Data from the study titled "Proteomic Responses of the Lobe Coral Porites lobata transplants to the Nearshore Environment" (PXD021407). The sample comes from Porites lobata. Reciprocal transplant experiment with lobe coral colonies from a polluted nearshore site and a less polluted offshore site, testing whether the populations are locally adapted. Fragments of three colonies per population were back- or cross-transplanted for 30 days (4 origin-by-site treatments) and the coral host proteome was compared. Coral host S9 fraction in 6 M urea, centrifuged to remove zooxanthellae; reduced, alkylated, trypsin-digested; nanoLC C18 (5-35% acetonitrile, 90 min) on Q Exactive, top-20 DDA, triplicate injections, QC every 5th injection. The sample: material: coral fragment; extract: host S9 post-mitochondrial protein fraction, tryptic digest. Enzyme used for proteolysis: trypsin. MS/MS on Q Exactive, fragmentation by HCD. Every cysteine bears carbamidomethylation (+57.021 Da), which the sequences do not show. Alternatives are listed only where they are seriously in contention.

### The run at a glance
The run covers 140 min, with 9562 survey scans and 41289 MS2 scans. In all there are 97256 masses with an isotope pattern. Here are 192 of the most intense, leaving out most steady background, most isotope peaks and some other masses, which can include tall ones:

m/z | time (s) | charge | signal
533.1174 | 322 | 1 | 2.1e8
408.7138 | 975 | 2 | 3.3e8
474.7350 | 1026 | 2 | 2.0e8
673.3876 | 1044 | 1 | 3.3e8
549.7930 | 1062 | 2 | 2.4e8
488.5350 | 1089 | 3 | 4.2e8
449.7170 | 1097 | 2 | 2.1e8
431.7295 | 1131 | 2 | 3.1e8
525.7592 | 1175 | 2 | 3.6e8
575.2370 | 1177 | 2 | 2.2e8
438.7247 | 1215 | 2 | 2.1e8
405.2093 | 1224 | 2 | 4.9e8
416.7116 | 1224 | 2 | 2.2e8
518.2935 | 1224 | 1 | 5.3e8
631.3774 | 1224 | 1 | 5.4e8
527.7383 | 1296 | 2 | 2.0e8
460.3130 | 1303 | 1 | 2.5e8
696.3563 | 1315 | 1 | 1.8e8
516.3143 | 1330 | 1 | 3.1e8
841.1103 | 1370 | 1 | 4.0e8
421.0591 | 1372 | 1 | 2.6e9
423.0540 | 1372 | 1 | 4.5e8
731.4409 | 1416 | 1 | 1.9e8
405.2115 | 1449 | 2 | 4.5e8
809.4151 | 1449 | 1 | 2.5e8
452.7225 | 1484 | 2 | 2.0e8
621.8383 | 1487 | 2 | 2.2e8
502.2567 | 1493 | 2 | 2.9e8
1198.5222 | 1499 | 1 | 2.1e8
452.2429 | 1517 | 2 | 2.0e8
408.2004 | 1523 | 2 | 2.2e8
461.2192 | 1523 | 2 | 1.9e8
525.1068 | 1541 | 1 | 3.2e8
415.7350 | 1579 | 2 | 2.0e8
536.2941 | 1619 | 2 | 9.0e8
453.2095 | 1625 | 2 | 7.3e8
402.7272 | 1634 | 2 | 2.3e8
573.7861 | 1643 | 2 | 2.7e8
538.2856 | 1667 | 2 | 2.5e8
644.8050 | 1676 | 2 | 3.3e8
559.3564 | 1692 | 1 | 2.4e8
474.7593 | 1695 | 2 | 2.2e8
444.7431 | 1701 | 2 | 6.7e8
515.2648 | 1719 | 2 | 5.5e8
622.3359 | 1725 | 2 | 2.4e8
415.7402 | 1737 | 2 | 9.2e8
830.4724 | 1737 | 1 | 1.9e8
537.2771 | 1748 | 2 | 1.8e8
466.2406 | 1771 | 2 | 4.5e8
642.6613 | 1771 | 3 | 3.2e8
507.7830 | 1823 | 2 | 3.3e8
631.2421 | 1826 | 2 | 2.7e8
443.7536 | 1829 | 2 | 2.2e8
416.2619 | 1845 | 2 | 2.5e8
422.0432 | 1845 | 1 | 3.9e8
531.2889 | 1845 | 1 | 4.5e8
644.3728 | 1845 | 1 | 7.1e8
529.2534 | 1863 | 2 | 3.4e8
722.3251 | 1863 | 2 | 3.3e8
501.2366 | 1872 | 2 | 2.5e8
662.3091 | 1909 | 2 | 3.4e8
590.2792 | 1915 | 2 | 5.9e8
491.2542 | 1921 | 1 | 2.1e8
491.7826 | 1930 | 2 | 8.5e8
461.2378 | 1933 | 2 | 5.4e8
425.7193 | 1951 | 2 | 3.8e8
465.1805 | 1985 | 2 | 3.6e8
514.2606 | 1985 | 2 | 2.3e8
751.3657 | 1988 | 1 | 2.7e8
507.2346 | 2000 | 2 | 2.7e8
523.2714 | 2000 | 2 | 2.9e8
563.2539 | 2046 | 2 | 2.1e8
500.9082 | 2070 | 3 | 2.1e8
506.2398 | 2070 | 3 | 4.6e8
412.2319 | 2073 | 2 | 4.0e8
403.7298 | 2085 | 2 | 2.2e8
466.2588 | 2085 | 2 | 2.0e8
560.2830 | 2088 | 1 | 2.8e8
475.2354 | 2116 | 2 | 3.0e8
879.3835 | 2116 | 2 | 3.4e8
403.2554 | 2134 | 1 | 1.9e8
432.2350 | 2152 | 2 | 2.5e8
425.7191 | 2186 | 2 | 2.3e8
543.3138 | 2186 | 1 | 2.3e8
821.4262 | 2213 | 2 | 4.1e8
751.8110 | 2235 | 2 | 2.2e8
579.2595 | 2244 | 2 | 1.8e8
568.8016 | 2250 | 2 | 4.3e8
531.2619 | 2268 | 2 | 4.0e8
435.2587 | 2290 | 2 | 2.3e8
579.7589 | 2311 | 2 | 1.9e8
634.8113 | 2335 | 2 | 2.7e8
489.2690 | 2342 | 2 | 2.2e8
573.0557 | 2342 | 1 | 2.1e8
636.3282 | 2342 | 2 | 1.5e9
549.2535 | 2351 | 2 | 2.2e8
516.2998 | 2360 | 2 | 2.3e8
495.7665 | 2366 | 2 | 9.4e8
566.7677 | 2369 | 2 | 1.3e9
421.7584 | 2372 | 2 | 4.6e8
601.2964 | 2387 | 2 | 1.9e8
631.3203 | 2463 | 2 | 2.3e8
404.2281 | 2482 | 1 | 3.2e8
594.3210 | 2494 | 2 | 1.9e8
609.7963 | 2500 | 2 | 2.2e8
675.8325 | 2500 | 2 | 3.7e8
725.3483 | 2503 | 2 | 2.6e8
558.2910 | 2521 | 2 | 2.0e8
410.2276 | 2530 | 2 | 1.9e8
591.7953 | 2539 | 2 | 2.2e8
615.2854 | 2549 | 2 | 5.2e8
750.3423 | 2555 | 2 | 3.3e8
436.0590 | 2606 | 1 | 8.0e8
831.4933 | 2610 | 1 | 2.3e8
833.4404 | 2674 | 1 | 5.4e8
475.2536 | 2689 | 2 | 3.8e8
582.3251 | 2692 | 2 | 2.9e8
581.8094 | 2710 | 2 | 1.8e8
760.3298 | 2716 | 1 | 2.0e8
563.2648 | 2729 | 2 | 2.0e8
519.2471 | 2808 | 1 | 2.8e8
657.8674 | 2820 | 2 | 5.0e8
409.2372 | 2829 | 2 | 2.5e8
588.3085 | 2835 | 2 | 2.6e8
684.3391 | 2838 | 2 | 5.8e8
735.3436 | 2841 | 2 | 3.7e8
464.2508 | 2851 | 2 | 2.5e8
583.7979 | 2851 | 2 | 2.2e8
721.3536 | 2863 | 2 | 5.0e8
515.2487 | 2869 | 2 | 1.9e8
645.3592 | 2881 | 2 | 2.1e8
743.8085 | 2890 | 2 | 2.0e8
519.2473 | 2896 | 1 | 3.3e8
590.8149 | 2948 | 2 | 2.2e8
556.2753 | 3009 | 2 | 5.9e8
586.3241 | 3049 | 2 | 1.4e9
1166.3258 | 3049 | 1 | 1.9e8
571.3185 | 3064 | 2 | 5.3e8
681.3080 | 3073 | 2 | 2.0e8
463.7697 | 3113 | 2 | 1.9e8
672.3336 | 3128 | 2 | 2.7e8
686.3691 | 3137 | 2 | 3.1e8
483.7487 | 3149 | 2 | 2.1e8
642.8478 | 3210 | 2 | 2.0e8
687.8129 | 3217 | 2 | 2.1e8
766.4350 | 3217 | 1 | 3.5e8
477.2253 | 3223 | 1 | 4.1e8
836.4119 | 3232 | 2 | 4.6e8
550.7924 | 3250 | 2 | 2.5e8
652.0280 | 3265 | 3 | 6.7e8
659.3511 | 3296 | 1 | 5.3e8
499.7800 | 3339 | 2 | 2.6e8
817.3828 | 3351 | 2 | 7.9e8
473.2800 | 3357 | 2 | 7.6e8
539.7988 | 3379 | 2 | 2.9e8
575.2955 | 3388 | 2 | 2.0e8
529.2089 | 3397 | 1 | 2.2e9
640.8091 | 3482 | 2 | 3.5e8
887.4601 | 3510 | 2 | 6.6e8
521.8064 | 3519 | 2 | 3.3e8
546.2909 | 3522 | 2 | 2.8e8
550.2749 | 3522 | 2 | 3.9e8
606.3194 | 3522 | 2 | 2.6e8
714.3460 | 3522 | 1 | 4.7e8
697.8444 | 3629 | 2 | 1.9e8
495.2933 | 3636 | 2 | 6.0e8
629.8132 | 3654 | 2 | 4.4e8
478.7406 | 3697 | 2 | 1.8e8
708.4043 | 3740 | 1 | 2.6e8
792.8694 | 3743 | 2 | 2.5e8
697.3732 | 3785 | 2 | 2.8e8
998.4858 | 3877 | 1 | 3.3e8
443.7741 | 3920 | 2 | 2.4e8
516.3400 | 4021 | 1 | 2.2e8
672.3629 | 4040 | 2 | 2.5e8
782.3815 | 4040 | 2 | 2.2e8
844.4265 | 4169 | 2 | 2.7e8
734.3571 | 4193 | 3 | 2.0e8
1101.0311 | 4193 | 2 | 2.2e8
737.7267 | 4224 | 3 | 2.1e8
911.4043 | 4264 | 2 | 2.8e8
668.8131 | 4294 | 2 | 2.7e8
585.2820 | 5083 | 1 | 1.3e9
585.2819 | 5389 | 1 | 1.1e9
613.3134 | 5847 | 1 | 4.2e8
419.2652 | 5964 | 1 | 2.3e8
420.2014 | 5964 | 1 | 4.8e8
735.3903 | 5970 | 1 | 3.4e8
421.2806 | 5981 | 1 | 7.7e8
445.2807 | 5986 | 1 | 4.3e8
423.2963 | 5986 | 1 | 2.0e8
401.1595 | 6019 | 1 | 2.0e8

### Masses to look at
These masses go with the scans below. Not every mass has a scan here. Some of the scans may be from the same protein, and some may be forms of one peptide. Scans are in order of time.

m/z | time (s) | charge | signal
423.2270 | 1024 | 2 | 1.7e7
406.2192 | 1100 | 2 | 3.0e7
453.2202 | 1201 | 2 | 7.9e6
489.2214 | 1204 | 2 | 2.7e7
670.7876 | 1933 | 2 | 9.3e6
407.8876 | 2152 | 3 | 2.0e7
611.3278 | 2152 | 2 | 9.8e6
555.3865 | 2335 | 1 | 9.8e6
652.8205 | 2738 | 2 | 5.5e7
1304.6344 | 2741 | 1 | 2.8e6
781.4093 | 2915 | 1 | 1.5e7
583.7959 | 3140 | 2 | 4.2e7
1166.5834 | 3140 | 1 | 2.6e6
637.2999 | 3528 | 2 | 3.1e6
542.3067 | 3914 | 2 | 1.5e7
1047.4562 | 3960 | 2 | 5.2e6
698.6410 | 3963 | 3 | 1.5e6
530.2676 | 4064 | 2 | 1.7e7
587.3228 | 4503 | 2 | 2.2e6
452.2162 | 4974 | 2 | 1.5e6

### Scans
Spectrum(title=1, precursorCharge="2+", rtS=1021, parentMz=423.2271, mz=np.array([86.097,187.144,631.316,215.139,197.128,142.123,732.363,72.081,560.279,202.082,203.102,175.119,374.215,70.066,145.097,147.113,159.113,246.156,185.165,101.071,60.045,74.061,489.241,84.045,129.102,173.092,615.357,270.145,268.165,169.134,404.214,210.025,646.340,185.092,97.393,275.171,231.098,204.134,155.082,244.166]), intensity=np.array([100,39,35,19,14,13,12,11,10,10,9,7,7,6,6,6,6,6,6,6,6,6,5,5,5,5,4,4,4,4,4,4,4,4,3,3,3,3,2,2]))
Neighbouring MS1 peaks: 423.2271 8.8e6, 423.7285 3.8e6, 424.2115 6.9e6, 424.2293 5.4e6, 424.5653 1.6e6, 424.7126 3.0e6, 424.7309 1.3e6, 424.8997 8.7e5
Fragment annotation: 175.12 (y1), 246.16 (y2), 374.22 (y3), 489.24 (y4), 560.28 (y5), 631.32 (y6), 732.36 (y7), 215.14 (b2), 197.13 (b2-H2O), 268.17 (b3-H2O), 187.14 (a2), 145.10 (internal TA-CO), 155.08 (internal TA-H2O), 173.09 (internal TA), 74.06 (imm(T)), 84.05 (imm(Q-NH3)), 86.10 (imm(L/I)), 101.07 (imm(Q))
Candidate sequences:
#1 ITAADQAR, 0.90
#2 TLAADGAAR, 0.05

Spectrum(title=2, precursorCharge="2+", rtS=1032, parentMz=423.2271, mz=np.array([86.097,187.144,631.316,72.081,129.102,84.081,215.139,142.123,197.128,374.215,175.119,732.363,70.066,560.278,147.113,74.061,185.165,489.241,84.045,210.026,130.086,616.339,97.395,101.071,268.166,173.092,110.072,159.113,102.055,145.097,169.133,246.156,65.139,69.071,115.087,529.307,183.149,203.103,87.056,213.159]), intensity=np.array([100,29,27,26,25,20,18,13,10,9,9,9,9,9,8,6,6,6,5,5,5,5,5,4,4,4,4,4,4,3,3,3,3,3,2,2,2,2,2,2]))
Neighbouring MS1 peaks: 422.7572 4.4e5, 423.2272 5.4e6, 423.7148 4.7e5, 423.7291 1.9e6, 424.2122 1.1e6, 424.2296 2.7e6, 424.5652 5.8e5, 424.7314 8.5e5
Fragment annotation: 175.12 (y1), 246.16 (y2), 374.22 (y4), 489.24 (y5), 560.28 (y6), 631.32 (y7), 215.14 (b2), 197.13 (b2-H2O), 268.17 (b3-H2O), 74.06 (a1), 187.14 (a2), 86.10 (imm(L/I))
Candidate sequences:
#1 TLAADGAAR, 0.50
#2 ITAADQAR, 0.40

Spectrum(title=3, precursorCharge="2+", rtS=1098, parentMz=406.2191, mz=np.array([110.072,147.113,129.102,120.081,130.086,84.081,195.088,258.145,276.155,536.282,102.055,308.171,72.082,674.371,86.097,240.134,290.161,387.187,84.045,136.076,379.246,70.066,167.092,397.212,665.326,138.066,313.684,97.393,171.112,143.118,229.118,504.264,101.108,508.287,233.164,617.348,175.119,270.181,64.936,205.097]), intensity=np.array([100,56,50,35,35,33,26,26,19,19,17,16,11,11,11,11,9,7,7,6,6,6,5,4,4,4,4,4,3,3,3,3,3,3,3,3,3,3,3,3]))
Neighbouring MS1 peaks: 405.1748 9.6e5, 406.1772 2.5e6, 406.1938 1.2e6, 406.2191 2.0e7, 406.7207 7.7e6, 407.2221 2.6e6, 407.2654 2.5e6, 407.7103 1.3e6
Fragment annotation: 147.11 (y1), 276.16 (y2), 504.26 (y4), 617.35 (y5), 674.37 (y6), 195.09 (b2), 308.17 (b3), 536.28 (b5), 665.33 (b6), 129.10 (y1-H2O), 130.09 (y1-NH3), 258.15 (y2-H2O), 387.19 (y3-H2O), 290.16 (b3-H2O), 167.09 (a2), 508.29 (a5), 397.21 (precursor-H2O²⁺), 143.12 (internal GL-CO), 171.11 (internal GL), 229.12 (internal VE), 270.18 (internal GLV), 72.08 (imm(V)), 84.05 (imm(E-H2O)), 84.08 (imm(K-NH3)), 86.10 (imm(L/I)), 101.11 (imm(K)), 102.06 (imm(E)), 110.07 (imm(H))
Candidate sequences:
#1 HGLVEEK, 0.99

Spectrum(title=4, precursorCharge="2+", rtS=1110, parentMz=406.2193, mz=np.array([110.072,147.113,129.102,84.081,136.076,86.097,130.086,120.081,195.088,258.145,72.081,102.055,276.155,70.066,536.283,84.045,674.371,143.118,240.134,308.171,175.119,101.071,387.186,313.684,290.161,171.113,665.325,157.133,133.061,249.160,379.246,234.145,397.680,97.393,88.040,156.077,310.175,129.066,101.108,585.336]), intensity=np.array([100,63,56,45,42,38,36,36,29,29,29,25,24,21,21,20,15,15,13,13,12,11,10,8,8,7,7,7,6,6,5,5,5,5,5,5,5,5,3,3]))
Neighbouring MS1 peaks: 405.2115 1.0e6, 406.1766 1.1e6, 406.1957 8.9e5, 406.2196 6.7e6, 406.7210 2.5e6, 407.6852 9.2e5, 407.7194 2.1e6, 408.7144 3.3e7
The same precursor as scan 3 and at about the same time. Shared peaks include scan 3's b2, b3, b5, b6, y1, y2 and y6.
Fragment annotation: 147.11 (y1), 276.16 (y2), 674.37 (y6), 195.09 (b2), 308.17 (b3), 536.28 (b5), 665.33 (b6), 129.10 (y1-H2O), 130.09 (y1-NH3), 258.15 (y2-H2O), 387.19 (y3-H2O), 290.16 (b3-H2O), 143.12 (internal GL-CO), 171.11 (internal GL), 72.08 (imm(V)), 84.05 (imm(E-H2O)), 84.08 (imm(K-NH3)), 86.10 (imm(L/I)), 101.11 (imm(K)), 102.06 (imm(E)), 110.07 (imm(H))
Candidate sequences:
#1 HGLVEEK, 0.98

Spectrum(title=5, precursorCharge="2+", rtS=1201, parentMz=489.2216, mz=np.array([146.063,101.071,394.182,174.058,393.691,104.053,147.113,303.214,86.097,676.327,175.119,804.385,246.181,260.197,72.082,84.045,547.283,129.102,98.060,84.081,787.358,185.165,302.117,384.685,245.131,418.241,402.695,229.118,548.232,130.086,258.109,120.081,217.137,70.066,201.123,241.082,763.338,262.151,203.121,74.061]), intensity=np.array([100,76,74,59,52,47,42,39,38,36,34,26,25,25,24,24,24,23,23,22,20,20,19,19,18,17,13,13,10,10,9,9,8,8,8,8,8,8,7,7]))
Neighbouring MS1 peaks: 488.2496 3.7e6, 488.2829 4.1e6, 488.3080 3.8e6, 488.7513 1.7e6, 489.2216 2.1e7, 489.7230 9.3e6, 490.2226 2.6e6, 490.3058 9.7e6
Fragment annotation: 147.11 (y1), 303.21 (y2), 418.24 (y3), 547.28 (y4), 676.33 (y5), 804.39 (y6), 402.70 (y6²⁺), 174.06 (b1), 302.12 (b2), 129.10 (y1-H2O), 130.09 (y1-NH3), 787.36 (y6-NH3), 393.69 (y6-H2O²⁺), 394.18 (y6-NH3²⁺), 146.06 (a1), 258.11 (internal QE), 84.05 (imm(E-H2O)), 84.08 (imm(K-NH3)), 101.07 (imm(Q)), 104.05 (imm(M))
Candidate sequences:
#1 (+42.01)-MQEEDRK, 0.99

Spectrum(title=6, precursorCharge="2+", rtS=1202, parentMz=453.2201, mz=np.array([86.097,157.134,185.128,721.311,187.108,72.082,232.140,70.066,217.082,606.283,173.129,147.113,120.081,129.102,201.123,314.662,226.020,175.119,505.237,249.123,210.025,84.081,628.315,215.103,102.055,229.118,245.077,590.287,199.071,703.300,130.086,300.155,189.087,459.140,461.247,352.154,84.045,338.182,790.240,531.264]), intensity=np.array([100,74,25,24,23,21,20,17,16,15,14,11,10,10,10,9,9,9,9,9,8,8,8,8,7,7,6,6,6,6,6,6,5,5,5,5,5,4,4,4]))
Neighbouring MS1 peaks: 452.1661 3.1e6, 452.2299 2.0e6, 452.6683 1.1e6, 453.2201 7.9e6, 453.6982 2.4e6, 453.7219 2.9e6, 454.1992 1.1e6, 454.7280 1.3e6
Fragment annotation: 175.12 (y1), 232.14 (y2), 505.24 (y5), 606.28 (y6), 721.31 (y7), 185.13 (b2), 300.16 (b3), 703.30 (y7-H2O), 352.15 (y7-H2O²⁺), 157.13 (a2), 189.09 (internal TS), 199.07 (internal DT-H2O), 201.12 (internal LD-CO), 217.08 (internal DT), 229.12 (internal LD), 86.10 (imm(L/I))
Candidate sequences:
#1 ALDTSADGR, 0.99

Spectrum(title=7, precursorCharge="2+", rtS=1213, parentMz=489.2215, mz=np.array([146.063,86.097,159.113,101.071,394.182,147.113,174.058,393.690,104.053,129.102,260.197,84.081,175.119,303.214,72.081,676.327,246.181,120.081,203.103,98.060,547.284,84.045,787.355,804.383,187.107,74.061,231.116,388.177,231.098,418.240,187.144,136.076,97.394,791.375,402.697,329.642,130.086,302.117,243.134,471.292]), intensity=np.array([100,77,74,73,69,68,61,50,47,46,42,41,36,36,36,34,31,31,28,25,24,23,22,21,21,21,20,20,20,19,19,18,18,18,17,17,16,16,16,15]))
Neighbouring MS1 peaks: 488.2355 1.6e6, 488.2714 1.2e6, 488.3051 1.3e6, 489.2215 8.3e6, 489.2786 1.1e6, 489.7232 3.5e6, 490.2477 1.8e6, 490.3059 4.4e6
Same precursor as scan 5 and at about the same time. Shared peaks include that scan's b2, y1, y2, y3, y4, y5, y6 and y6²⁺.
Fragment annotation: 147.11 (y1), 303.21 (y2), 418.24 (y3), 547.28 (y4), 676.33 (y5), 804.38 (y6), 402.70 (y6²⁺), 174.06 (b1), 302.12 (b2), 129.10 (y1-H2O), 130.09 (y1-NH3), 787.36 (y6-NH3), 393.69 (y6-H2O²⁺), 394.18 (y6-NH3²⁺), 146.06 (a1), 84.05 (imm(E-H2O)), 84.08 (imm(K-NH3)), 101.07 (imm(Q)), 104.05 (imm(M))
Candidate sequences:
#1 (+42.01)-MQEEDRK, 0.99

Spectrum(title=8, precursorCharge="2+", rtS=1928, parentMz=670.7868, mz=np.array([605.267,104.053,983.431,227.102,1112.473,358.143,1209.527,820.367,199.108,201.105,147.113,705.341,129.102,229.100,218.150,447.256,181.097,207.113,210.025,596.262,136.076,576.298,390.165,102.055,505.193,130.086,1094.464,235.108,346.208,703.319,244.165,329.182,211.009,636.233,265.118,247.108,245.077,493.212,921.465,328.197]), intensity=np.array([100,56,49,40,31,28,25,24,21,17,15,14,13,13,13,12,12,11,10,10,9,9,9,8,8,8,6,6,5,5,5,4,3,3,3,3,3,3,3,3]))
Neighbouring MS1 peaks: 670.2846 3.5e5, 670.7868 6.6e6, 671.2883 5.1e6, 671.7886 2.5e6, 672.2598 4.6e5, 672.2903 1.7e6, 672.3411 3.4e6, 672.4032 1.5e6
Fragment annotation: 147.11 (y1), 218.15 (y2), 346.21 (y3), 447.26 (y4), 576.30 (y5), 705.34 (y6), 820.37 (y7), 983.43 (y8), 1112.47 (y9), 1209.53 (y10), 605.27 (y10²⁺), 229.10 (b2), 358.14 (b3), 636.23 (b5), 129.10 (y1-H2O), 130.09 (y1-NH3), 328.20 (y3-H2O), 329.18 (y3-NH3), 1094.46 (y9-H2O), 596.26 (y10-H2O²⁺), 201.11 (a2), 199.11 (internal PE-CO), 227.10 (internal PE), 245.08 (internal DE), 390.17 (internal PEY), 505.19 (internal PEYD), 102.06 (imm(E)), 104.05 (imm(M)), 136.08 (imm(Y))
Candidate sequences:
#1 MPEYDEETQAK, 0.99

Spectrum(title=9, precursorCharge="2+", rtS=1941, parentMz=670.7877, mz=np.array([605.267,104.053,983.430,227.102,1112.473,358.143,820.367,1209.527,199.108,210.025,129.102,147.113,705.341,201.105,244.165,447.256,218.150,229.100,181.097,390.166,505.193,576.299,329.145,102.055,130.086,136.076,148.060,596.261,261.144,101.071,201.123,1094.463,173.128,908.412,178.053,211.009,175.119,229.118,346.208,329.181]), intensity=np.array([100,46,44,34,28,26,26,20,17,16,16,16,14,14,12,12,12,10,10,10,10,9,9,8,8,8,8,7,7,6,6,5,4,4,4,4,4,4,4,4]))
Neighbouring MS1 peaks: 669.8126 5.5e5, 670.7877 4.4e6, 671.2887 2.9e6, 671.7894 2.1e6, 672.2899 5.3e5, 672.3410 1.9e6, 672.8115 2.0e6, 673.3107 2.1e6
Same precursor as scan 8 and at about the same time. The peaks in common include scan 8's y4, y5, y6, y7, y8, y9, y10 and y10²⁺.
Fragment annotation: 147.11 (y1), 218.15 (y2), 346.21 (y3), 447.26 (y4), 576.30 (y5), 705.34 (y6), 820.37 (y7), 983.43 (y8), 1112.47 (y9), 1209.53 (y10), 605.27 (y10²⁺), 229.10 (b2), 358.14 (b3), 129.10 (y1-H2O), 130.09 (y1-NH3), 201.12 (y2-NH3), 329.18 (y3-NH3), 1094.46 (y9-H2O), 596.26 (y10-H2O²⁺), 201.11 (a2), 199.11 (internal PE-CO), 227.10 (internal PE), 390.17 (internal PEY), 505.19 (internal PEYD), 101.07 (imm(Q)), 102.06 (imm(E)), 104.05 (imm(M)), 136.08 (imm(Y))
Candidate sequences:
#1 MPEYDEETQAK, 0.99

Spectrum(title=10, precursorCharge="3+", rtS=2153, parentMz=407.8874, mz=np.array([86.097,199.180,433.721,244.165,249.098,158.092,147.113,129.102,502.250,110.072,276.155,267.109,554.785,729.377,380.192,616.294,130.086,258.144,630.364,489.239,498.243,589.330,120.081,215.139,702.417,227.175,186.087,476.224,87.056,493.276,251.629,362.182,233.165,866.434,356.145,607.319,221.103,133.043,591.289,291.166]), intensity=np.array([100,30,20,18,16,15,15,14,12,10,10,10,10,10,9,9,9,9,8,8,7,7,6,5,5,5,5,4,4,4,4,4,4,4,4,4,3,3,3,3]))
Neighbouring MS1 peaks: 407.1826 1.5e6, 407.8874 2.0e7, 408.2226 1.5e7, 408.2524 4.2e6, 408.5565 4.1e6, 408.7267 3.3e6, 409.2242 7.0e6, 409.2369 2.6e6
Fragment annotation: 147.11 (y1), 276.16 (y2), 502.25 (y4), 251.63 (y4²⁺), 616.29 (y5), 729.38 (y6), 866.43 (y7), 433.72 (y7²⁺), 498.24 (y8²⁺), 554.79 (y9²⁺), 227.18 (b2), 493.28 (b4), 129.10 (y1-H2O), 130.09 (y1-NH3), 258.14 (y2-H2O), 489.24 (y8-H2O²⁺), 199.18 (a2), 249.10 (internal EH-H2O), 267.11 (internal EH), 356.15 (internal PEE), 362.18 (internal LEH-H2O), 380.19 (internal LEH), 86.10 (imm(L/I)), 87.06 (imm(N)), 110.07 (imm(H))
Candidate sequences:
#1 LLEHINPEEK, 0.99

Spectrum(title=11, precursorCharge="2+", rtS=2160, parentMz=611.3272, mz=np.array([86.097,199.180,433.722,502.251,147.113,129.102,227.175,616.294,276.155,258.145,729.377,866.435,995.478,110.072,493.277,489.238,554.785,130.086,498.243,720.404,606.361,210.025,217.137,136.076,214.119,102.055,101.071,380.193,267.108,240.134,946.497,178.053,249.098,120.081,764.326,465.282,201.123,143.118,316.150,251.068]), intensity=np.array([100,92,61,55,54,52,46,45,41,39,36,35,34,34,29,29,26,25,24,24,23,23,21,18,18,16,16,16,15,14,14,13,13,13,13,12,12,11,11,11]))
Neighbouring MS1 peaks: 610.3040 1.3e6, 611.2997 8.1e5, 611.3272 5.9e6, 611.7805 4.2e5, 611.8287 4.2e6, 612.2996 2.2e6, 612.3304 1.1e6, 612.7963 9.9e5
Same neutral mass as scan 10, in a different charge state and at about the same time. The peaks in common include that scan's y2, y4, y5, y6, y7, y7²⁺, y8²⁺ and y9²⁺.
Fragment annotation: 147.11 (y1), 276.16 (y2), 502.25 (y4), 616.29 (y5), 729.38 (y6), 866.44 (y7), 433.72 (y7²⁺), 995.48 (y8), 498.24 (y8²⁺), 554.79 (y9²⁺), 227.18 (b2), 493.28 (b4), 606.36 (b5), 720.40 (b6), 946.50 (b8), 129.10 (y1-H2O), 130.09 (y1-NH3), 258.15 (y2-H2O), 489.24 (y8-H2O²⁺), 199.18 (a2), 465.28 (a4), 249.10 (internal EH-H2O), 267.11 (internal EH), 380.19 (internal LEH), 86.10 (imm(L/I)), 102.06 (imm(E)), 110.07 (imm(H))
Candidate sequences:
#1 LLEHINPEEK, 0.99

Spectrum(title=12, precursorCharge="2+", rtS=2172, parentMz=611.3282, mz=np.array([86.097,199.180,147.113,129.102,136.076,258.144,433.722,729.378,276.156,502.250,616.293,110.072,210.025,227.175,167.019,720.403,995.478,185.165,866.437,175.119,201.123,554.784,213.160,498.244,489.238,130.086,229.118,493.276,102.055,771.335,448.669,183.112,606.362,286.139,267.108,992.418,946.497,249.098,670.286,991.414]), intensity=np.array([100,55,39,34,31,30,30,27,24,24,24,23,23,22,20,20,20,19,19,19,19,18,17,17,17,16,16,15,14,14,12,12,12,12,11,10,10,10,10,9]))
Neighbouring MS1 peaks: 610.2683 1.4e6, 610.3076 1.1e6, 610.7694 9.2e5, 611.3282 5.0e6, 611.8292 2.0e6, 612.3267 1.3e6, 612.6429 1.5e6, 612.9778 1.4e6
Same neutral mass as scan 10, at another charge and at about the same time. The peaks in common include scan 10's y2, y4, y5, y6, y7, y7²⁺, y8²⁺ and y9²⁺.
Fragment annotation: 147.11 (y1), 276.16 (y2), 502.25 (y4), 616.29 (y5), 729.38 (y6), 866.44 (y7), 433.72 (y7²⁺), 995.48 (y8), 498.24 (y8²⁺), 554.78 (y9²⁺), 227.18 (b2), 493.28 (b4), 606.36 (b5), 720.40 (b6), 946.50 (b8), 129.10 (y1-H2O), 130.09 (y1-NH3), 258.14 (y2-H2O), 489.24 (y8-H2O²⁺), 199.18 (a2), 249.10 (internal EH-H2O), 267.11 (internal EH), 86.10 (imm(L/I)), 102.06 (imm(E)), 110.07 (imm(H))
Candidate sequences:
#1 LLEHINPEEK, 0.99

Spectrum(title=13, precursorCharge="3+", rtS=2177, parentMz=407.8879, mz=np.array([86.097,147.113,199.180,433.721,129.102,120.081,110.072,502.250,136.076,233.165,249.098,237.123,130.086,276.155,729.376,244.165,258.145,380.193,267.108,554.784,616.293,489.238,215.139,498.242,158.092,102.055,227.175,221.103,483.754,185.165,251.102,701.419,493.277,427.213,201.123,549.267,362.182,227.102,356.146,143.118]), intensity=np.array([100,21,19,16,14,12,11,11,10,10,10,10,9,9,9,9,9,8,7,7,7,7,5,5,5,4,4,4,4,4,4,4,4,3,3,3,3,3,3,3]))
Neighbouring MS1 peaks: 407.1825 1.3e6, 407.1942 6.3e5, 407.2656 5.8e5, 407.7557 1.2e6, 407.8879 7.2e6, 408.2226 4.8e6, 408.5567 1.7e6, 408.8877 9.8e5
Same neutral mass as scan 12, in a different charge state and at about the same time. The peaks in common include scan 12's y1, y2, y4, y5, y6, y7²⁺, y8²⁺ and y9²⁺.
Fragment annotation: 147.11 (y1), 276.16 (y2), 502.25 (y4), 616.29 (y5), 729.38 (y6), 433.72 (y7²⁺), 498.24 (y8²⁺), 554.78 (y9²⁺), 227.18 (b2), 493.28 (b4), 129.10 (y1-H2O), 130.09 (y1-NH3), 258.15 (y2-H2O), 489.24 (y8-H2O²⁺), 199.18 (a2), 227.10 (internal PE), 249.10 (internal EH-H2O), 267.11 (internal EH), 356.15 (internal PEE), 362.18 (internal LEH-H2O), 380.19 (internal LEH), 86.10 (imm(L/I)), 102.06 (imm(E)), 110.07 (imm(H))
Candidate sequences:
#1 LLEHINPEEK, 0.99

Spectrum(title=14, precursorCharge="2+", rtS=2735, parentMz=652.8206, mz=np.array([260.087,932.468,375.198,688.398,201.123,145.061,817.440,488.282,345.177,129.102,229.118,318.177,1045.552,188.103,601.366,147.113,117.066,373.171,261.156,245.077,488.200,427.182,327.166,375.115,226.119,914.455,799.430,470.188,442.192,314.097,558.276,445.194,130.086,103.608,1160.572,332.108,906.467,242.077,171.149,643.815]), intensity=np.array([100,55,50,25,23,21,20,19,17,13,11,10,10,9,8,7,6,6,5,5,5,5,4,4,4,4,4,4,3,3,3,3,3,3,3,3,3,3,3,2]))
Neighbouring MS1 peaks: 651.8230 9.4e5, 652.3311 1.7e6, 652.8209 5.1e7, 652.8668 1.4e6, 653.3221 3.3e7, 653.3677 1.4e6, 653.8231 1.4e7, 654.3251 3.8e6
Fragment annotation: 147.11 (y1), 261.16 (y2), 318.18 (y3), 375.20 (y4), 488.28 (y5), 601.37 (y6), 688.40 (y7), 817.44 (y8), 932.47 (y9), 1045.55 (y10), 1160.57 (y11), 145.06 (b2), 260.09 (b3), 373.17 (b4), 488.20 (b5), 129.10 (y1-H2O), 130.09 (y1-NH3), 799.43 (y8-H2O), 914.46 (y9-H2O), 242.08 (b3-H2O), 470.19 (b5-H2O), 117.07 (a2), 345.18 (a4), 643.82 (precursor-H2O²⁺), 201.12 (internal SL), 229.12 (internal DI), 245.08 (internal DE), 314.10 (internal DES-H2O), 332.11 (internal DES), 445.19 (internal IDES)
Candidate sequences:
#1 SGDIDESLIGGNK, 0.99

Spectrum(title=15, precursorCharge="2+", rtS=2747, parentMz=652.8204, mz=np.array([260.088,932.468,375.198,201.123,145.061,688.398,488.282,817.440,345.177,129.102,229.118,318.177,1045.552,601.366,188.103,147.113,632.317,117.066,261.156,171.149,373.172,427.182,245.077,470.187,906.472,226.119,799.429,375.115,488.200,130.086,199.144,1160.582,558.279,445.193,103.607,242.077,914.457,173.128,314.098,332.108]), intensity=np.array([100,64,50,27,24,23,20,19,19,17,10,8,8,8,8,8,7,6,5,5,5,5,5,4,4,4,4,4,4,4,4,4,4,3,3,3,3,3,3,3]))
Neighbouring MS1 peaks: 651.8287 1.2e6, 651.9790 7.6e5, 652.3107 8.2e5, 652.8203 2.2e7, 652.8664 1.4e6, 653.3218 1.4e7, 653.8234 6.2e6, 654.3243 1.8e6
Same precursor as scan 14 and at about the same time. Recurring here: that scan's y4, y5, y6, y7, y8, y9, y10 and y11.
Fragment annotation: 147.11 (y1), 261.16 (y2), 318.18 (y3), 375.20 (y4), 488.28 (y5), 601.37 (y6), 688.40 (y7), 817.44 (y8), 932.47 (y9), 1045.55 (y10), 1160.58 (y11), 145.06 (b2), 260.09 (b3), 373.17 (b4), 488.20 (b5), 129.10 (y1-H2O), 130.09 (y1-NH3), 799.43 (y8-H2O), 914.46 (y9-H2O), 242.08 (b3-H2O), 470.19 (b5-H2O), 117.07 (a2), 345.18 (a4), 173.13 (internal SL-CO), 201.12 (internal SL), 229.12 (internal DI), 245.08 (internal DE), 314.10 (internal DES-H2O), 332.11 (internal DES), 445.19 (internal IDES)
Candidate sequences:
#1 SGDIDESLIGGNK, 0.99

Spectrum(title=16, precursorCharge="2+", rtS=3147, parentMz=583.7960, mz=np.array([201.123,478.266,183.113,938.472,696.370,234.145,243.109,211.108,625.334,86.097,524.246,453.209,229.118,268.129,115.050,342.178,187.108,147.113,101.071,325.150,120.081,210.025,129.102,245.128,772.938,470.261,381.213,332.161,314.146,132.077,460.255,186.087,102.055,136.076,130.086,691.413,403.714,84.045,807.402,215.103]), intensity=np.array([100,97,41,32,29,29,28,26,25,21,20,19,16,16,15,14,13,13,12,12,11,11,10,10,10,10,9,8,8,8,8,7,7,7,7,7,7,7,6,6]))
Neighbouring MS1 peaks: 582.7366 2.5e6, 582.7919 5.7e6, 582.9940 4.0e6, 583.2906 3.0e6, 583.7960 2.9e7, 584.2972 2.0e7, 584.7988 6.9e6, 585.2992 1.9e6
Fragment annotation: 147.11 (y1), 234.15 (y2), 381.21 (y3), 478.27 (y4), 625.33 (y5), 696.37 (y6), 938.47 (y9), 229.12 (b2), 129.10 (y1-H2O), 130.09 (y1-NH3), 460.26 (y4-H2O), 807.40 (y7-NH3), 403.71 (y7-H2O²⁺), 211.11 (b2-H2O), 268.13 (b3-H2O), 325.15 (b4-H2O), 453.21 (b5-H2O), 524.25 (b6-H2O), 102.06 (a1), 201.12 (a2), 115.05 (internal GG), 186.09 (internal GQ), 243.11 (internal GGQ), 245.13 (internal FP), 314.15 (internal GGQA), 332.16 (internal PFS), 342.18 (internal VGGQ), 84.05 (imm(E-H2O)), 101.07 (imm(Q)), 120.08 (imm(F))
Candidate sequences:
#1 EVGGQAFPFSK, 0.99

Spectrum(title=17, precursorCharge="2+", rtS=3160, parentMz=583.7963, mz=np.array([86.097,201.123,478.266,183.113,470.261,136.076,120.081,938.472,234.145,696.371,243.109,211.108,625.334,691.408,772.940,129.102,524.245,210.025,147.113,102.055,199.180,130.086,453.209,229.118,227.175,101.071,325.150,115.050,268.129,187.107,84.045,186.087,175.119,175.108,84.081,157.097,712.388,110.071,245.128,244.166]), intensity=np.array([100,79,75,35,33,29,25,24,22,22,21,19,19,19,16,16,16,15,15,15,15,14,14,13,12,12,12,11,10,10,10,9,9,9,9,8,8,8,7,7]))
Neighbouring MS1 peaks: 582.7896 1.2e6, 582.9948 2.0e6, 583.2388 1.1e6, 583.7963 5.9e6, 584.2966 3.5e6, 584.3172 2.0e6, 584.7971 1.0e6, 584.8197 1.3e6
The same precursor as scan 16 and at about the same time. Shared peaks include that scan's b2, y1, y2, y4, y5, y6 and y9.
Fragment annotation: 147.11 (y1), 234.15 (y2), 478.27 (y4), 625.33 (y5), 696.37 (y6), 938.47 (y9), 229.12 (b2), 129.10 (y1-H2O), 130.09 (y1-NH3), 211.11 (b2-H2O), 268.13 (b3-H2O), 325.15 (b4-H2O), 453.21 (b5-H2O), 524.25 (b6-H2O), 102.06 (a1), 201.12 (a2), 115.05 (internal GG), 157.10 (internal VG), 186.09 (internal GQ), 243.11 (internal GGQ), 245.13 (internal FP), 84.05 (imm(E-H2O)), 84.08 (imm(K-NH3)), 101.07 (imm(Q)), 120.08 (imm(F))
Candidate sequences:
#1 EVGGQAFPFSK, 0.99

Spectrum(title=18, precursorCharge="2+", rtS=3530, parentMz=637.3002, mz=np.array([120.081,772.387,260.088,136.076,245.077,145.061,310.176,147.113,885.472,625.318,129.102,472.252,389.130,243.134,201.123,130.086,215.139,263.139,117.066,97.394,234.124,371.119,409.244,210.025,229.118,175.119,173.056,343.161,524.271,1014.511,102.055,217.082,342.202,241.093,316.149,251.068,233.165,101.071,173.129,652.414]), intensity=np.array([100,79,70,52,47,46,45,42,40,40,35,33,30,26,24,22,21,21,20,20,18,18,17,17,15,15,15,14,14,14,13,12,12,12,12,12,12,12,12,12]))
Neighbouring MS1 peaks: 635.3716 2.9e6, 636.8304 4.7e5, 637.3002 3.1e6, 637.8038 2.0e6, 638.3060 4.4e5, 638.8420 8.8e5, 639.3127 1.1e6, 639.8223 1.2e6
Fragment annotation: 147.11 (y1), 310.18 (y2), 409.24 (y3), 524.27 (y4), 625.32 (y5), 772.39 (y6), 885.47 (y7), 1014.51 (y8), 145.06 (b2), 260.09 (b3), 389.13 (b4), 129.10 (y1-H2O), 130.09 (y1-NH3), 371.12 (b4-H2O), 117.07 (a2), 173.06 (internal GD), 215.14 (internal EL-CO), 217.08 (internal TD), 243.13 (internal EL), 245.08 (internal DE), 263.14 (internal VY), 316.15 (internal TDV), 102.06 (imm(E)), 120.08 (imm(F)), 136.08 (imm(Y))
Candidate sequences:
#1 SGDELFTDVYK, 0.99

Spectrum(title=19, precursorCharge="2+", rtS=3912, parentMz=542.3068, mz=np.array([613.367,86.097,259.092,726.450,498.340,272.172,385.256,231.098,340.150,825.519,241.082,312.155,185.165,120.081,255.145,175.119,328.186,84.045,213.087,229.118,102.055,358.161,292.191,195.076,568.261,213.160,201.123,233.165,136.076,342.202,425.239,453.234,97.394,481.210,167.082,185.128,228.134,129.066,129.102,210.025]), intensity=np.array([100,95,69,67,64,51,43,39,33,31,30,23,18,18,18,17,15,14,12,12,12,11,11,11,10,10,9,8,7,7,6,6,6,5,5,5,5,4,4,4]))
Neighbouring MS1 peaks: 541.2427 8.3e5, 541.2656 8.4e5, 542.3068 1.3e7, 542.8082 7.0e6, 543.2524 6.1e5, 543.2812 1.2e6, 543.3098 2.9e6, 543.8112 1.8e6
Fragment annotation: 175.12 (y1), 272.17 (y2), 385.26 (y3), 498.34 (y4), 613.37 (y5), 726.45 (y6), 825.52 (y7), 259.09 (b2), 358.16 (b3), 255.15 (y2-NH3), 241.08 (b2-H2O), 340.15 (b3-H2O), 453.23 (b4-H2O), 568.26 (b5-H2O), 102.06 (a1), 231.10 (a2), 185.17 (internal VL-CO), 201.12 (internal EV-CO), 213.16 (internal VL), 229.12 (internal EV), 328.19 (internal VLD), 342.20 (internal EVL), 84.05 (imm(E-H2O)), 86.10 (imm(L/I))
Candidate sequences:
#1 EEVLDILPR, 0.99

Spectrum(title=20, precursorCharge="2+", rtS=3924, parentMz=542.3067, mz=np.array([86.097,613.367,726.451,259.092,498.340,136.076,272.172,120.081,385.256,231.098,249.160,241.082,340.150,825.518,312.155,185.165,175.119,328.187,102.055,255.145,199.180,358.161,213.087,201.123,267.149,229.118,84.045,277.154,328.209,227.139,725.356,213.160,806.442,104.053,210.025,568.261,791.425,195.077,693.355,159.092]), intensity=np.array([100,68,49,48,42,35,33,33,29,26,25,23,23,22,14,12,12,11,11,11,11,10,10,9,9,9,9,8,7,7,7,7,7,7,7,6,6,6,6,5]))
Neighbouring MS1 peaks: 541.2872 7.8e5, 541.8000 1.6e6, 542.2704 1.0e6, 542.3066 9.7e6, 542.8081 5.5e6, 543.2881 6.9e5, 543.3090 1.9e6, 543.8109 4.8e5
The same precursor as scan 19 and at about the same time. The peaks in common include that scan's b3, y1, y2, y3, y4, y5, y6 and y7.
Fragment annotation: 175.12 (y1), 272.17 (y2), 385.26 (y3), 498.34 (y4), 613.37 (y5), 726.45 (y6), 825.52 (y7), 259.09 (b2), 358.16 (b3), 255.15 (y2-NH3), 241.08 (b2-H2O), 340.15 (b3-H2O), 568.26 (b5-H2O), 102.06 (a1), 231.10 (a2), 185.17 (internal VL-CO), 201.12 (internal EV-CO), 213.16 (internal VL), 229.12 (internal EV), 328.19 (internal VLD), 84.05 (imm(E-H2O)), 86.10 (imm(L/I))
Candidate sequences:
#1 EEVLDILPR, 0.99

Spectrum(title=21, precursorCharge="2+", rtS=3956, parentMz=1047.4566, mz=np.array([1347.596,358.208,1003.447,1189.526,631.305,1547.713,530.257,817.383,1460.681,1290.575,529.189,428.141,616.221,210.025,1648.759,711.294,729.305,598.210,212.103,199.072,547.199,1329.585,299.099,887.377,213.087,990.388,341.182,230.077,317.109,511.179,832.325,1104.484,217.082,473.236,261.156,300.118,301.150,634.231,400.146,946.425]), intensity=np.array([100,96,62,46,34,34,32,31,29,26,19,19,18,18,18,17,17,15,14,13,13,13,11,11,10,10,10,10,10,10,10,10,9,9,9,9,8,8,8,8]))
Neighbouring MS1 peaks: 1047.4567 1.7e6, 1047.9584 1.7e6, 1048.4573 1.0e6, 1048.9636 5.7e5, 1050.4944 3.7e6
Fragment annotation: 261.16 (y2), 358.21 (y3), 473.24 (y4), 530.26 (y5), 631.31 (y6), 817.38 (y7), 946.43 (y8), 1003.45 (y9), 1189.53 (y10), 1290.58 (y11), 1347.60 (y12), 1460.68 (y13), 1547.71 (y14), 1648.76 (y15), 230.08 (b3), 317.11 (b4), 547.20 (b6), 634.23 (b7), 341.18 (y3-NH3), 1329.59 (y12-H2O), 299.10 (b4-H2O), 428.14 (b5-H2O), 529.19 (b6-H2O), 616.22 (b7-H2O), 729.31 (b8-H2O), 887.38 (b10-H2O), 199.07 (internal SE-H2O), 212.10 (internal PN), 213.09 (internal DP), 217.08 (internal SE)
Candidate sequences:
#1 DGGSETSLGTWGEWTGDPNK, 0.99

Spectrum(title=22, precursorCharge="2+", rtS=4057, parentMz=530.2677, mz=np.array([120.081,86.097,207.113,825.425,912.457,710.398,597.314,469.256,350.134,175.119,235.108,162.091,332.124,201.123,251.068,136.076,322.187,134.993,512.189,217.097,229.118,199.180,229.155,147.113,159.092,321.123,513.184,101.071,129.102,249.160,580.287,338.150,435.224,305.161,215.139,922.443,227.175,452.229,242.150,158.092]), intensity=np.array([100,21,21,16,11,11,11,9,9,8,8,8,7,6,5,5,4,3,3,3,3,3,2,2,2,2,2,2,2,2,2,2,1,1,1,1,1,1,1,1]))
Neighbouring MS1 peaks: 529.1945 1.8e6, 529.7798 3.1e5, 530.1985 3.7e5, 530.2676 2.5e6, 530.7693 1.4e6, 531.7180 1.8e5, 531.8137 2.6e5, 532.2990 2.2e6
Fragment annotation: 175.12 (y1), 322.19 (y2), 469.26 (y3), 597.31 (y4), 710.40 (y5), 825.43 (y6), 912.46 (y7), 235.11 (b2), 350.13 (b3), 158.09 (y1-NH3), 305.16 (y2-NH3), 452.23 (y3-NH3), 580.29 (y4-NH3), 217.10 (b2-H2O), 332.12 (b3-H2O), 207.11 (a2), 201.12 (internal DL-CO), 229.12 (internal DL), 242.15 (internal LQ), 86.10 (imm(L/I)), 101.07 (imm(Q)), 120.08 (imm(F))
Candidate sequences:
#1 FSDLQFFR, 0.99

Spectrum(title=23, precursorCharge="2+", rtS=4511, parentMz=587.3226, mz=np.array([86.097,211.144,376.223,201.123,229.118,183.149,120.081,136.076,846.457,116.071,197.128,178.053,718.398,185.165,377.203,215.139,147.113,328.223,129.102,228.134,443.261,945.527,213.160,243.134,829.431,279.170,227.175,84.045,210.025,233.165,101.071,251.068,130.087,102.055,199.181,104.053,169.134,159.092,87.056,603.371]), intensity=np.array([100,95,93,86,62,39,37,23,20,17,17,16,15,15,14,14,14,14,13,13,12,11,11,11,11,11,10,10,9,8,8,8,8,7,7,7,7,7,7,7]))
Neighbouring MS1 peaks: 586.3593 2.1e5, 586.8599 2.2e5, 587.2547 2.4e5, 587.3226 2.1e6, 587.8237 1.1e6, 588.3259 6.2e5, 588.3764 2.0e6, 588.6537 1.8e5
Fragment annotation: 147.11 (y1), 377.20 (y3), 603.37 (y5), 718.40 (y6), 846.46 (y7), 945.53 (y8), 229.12 (b2), 129.10 (y1-H2O), 130.09 (y1-NH3), 829.43 (y7-NH3), 201.12 (a2), 328.22 (internal LLT), 84.05 (imm(E-H2O)), 86.10 (imm(L/I)), 101.07 (imm(Q)), 102.06 (imm(E))
Candidate sequences:
#1 DLVQDLLTEK, 0.99

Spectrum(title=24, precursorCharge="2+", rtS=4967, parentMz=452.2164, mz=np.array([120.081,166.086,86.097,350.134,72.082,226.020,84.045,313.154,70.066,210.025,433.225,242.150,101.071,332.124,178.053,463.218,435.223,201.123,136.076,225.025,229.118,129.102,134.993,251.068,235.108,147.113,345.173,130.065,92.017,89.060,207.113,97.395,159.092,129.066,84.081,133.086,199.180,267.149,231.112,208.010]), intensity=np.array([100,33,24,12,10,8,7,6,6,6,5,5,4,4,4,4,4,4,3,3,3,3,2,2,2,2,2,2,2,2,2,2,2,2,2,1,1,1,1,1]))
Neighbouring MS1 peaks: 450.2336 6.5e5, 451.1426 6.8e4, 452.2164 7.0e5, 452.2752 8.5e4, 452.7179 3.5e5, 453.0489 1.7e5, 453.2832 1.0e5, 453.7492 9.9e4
Against scan 22, the neutral mass is about 156.10 Da lighter. The peaks in common include that scan's b2 and b3. Moved by the same mass: scan 22's y2 to 166.09 (y1 here), y3 to 313.15 (y2 here).
Fragment annotation: 166.09 (y1), 313.15 (y2), 235.11 (b2), 350.13 (b3), 463.22 (b4), 332.12 (b3-H2O), 207.11 (a2), 435.22 (a4), 201.12 (internal DL-CO), 229.12 (internal DL), 242.15 (internal LQ), 84.05 (imm(Q-NH3)), 86.10 (imm(L/I)), 101.07 (imm(Q)), 120.08 (imm(F))
Candidate sequences:
#1 FSDLQFF, 0.95

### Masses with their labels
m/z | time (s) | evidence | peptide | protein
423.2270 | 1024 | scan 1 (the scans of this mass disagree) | ITAADQAR | Glucosidase 2 subunit beta (A0ABN8P2F2)
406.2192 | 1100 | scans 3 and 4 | HGLVEEK | TCTP domain-containing protein (A0ABN8NDP6)
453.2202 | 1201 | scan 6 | ALDTSADGR | Glucosidase 2 subunit beta (A0ABN8P2F2)
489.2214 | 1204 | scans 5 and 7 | (+42.01)-MQEEDRK | Caspase-3 (A0ABN8QTD5)
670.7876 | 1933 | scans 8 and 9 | MPEYDEETQAK | Glucosidase 2 subunit beta (A0ABN8P2F2)
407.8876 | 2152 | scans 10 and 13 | LLEHINPEEK | TCTP domain-containing protein (A0ABN8NDP6)
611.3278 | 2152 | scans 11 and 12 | LLEHINPEEK | TCTP domain-containing protein (A0ABN8NDP6)
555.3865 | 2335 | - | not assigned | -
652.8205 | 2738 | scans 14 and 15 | SGDIDESLIGGNK | TCTP domain-containing protein (A0ABN8NDP6)
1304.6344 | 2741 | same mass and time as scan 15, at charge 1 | SGDIDESLIGGNK | TCTP domain-containing protein (A0ABN8NDP6)
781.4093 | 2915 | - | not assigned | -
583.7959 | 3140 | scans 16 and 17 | EVGGQAFPFSK | TCTP domain-containing protein (A0ABN8NDP6)
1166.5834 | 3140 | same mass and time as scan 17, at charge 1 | EVGGQAFPFSK | TCTP domain-containing protein (A0ABN8NDP6)
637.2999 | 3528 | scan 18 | SGDELFTDVYK | TCTP domain-containing protein (A0ABN8NDP6)
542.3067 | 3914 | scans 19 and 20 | EEVLDILPR | Caspase-3 (A0ABN8QTD5)
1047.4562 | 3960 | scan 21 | DGGSETSLGTWGEWTGDPNK | Glucosidase 2 subunit beta (A0ABN8P2F2)
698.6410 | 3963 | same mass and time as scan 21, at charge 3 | DGGSETSLGTWGEWTGDPNK | Glucosidase 2 subunit beta (A0ABN8P2F2)
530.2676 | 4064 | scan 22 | FSDLQFFR | TCTP domain-containing protein (A0ABN8NDP6)
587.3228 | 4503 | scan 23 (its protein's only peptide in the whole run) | DLVQDLLTEK | K Homology domain-containing protein (A0ABN8NNA6) (rests on one peptide)
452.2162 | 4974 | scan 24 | FSDLQFF | TCTP domain-containing protein (A0ABN8NDP6)

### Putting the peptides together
- Scans 1, 6, 8, 9 and 21: 4 peptides of Glucosidase 2 subunit beta (PLOB_00034716, A0ABN8P2F2). These scans cover residues 233-241, 386-404 and 469-488 of its 558 residues.
- Scans 3, 4, 10, 11, 12, 13, 14, 15, 16, 17, 18, 22 and 24: 7 peptides of TCTP domain-containing protein (PLOB_00012426, A0ABN8NDP6). These scans cover residues 2-12, 32-44, 72-82, 96-105, 123-130 and 161-167 of its 197 residues.
- Scans 5, 7, 19 and 20: 2 peptides of Caspase-3 (PLOB_00009107, A0ABN8QTD5). These scans cover residues 1-7 and 54-62 of its 403 residues.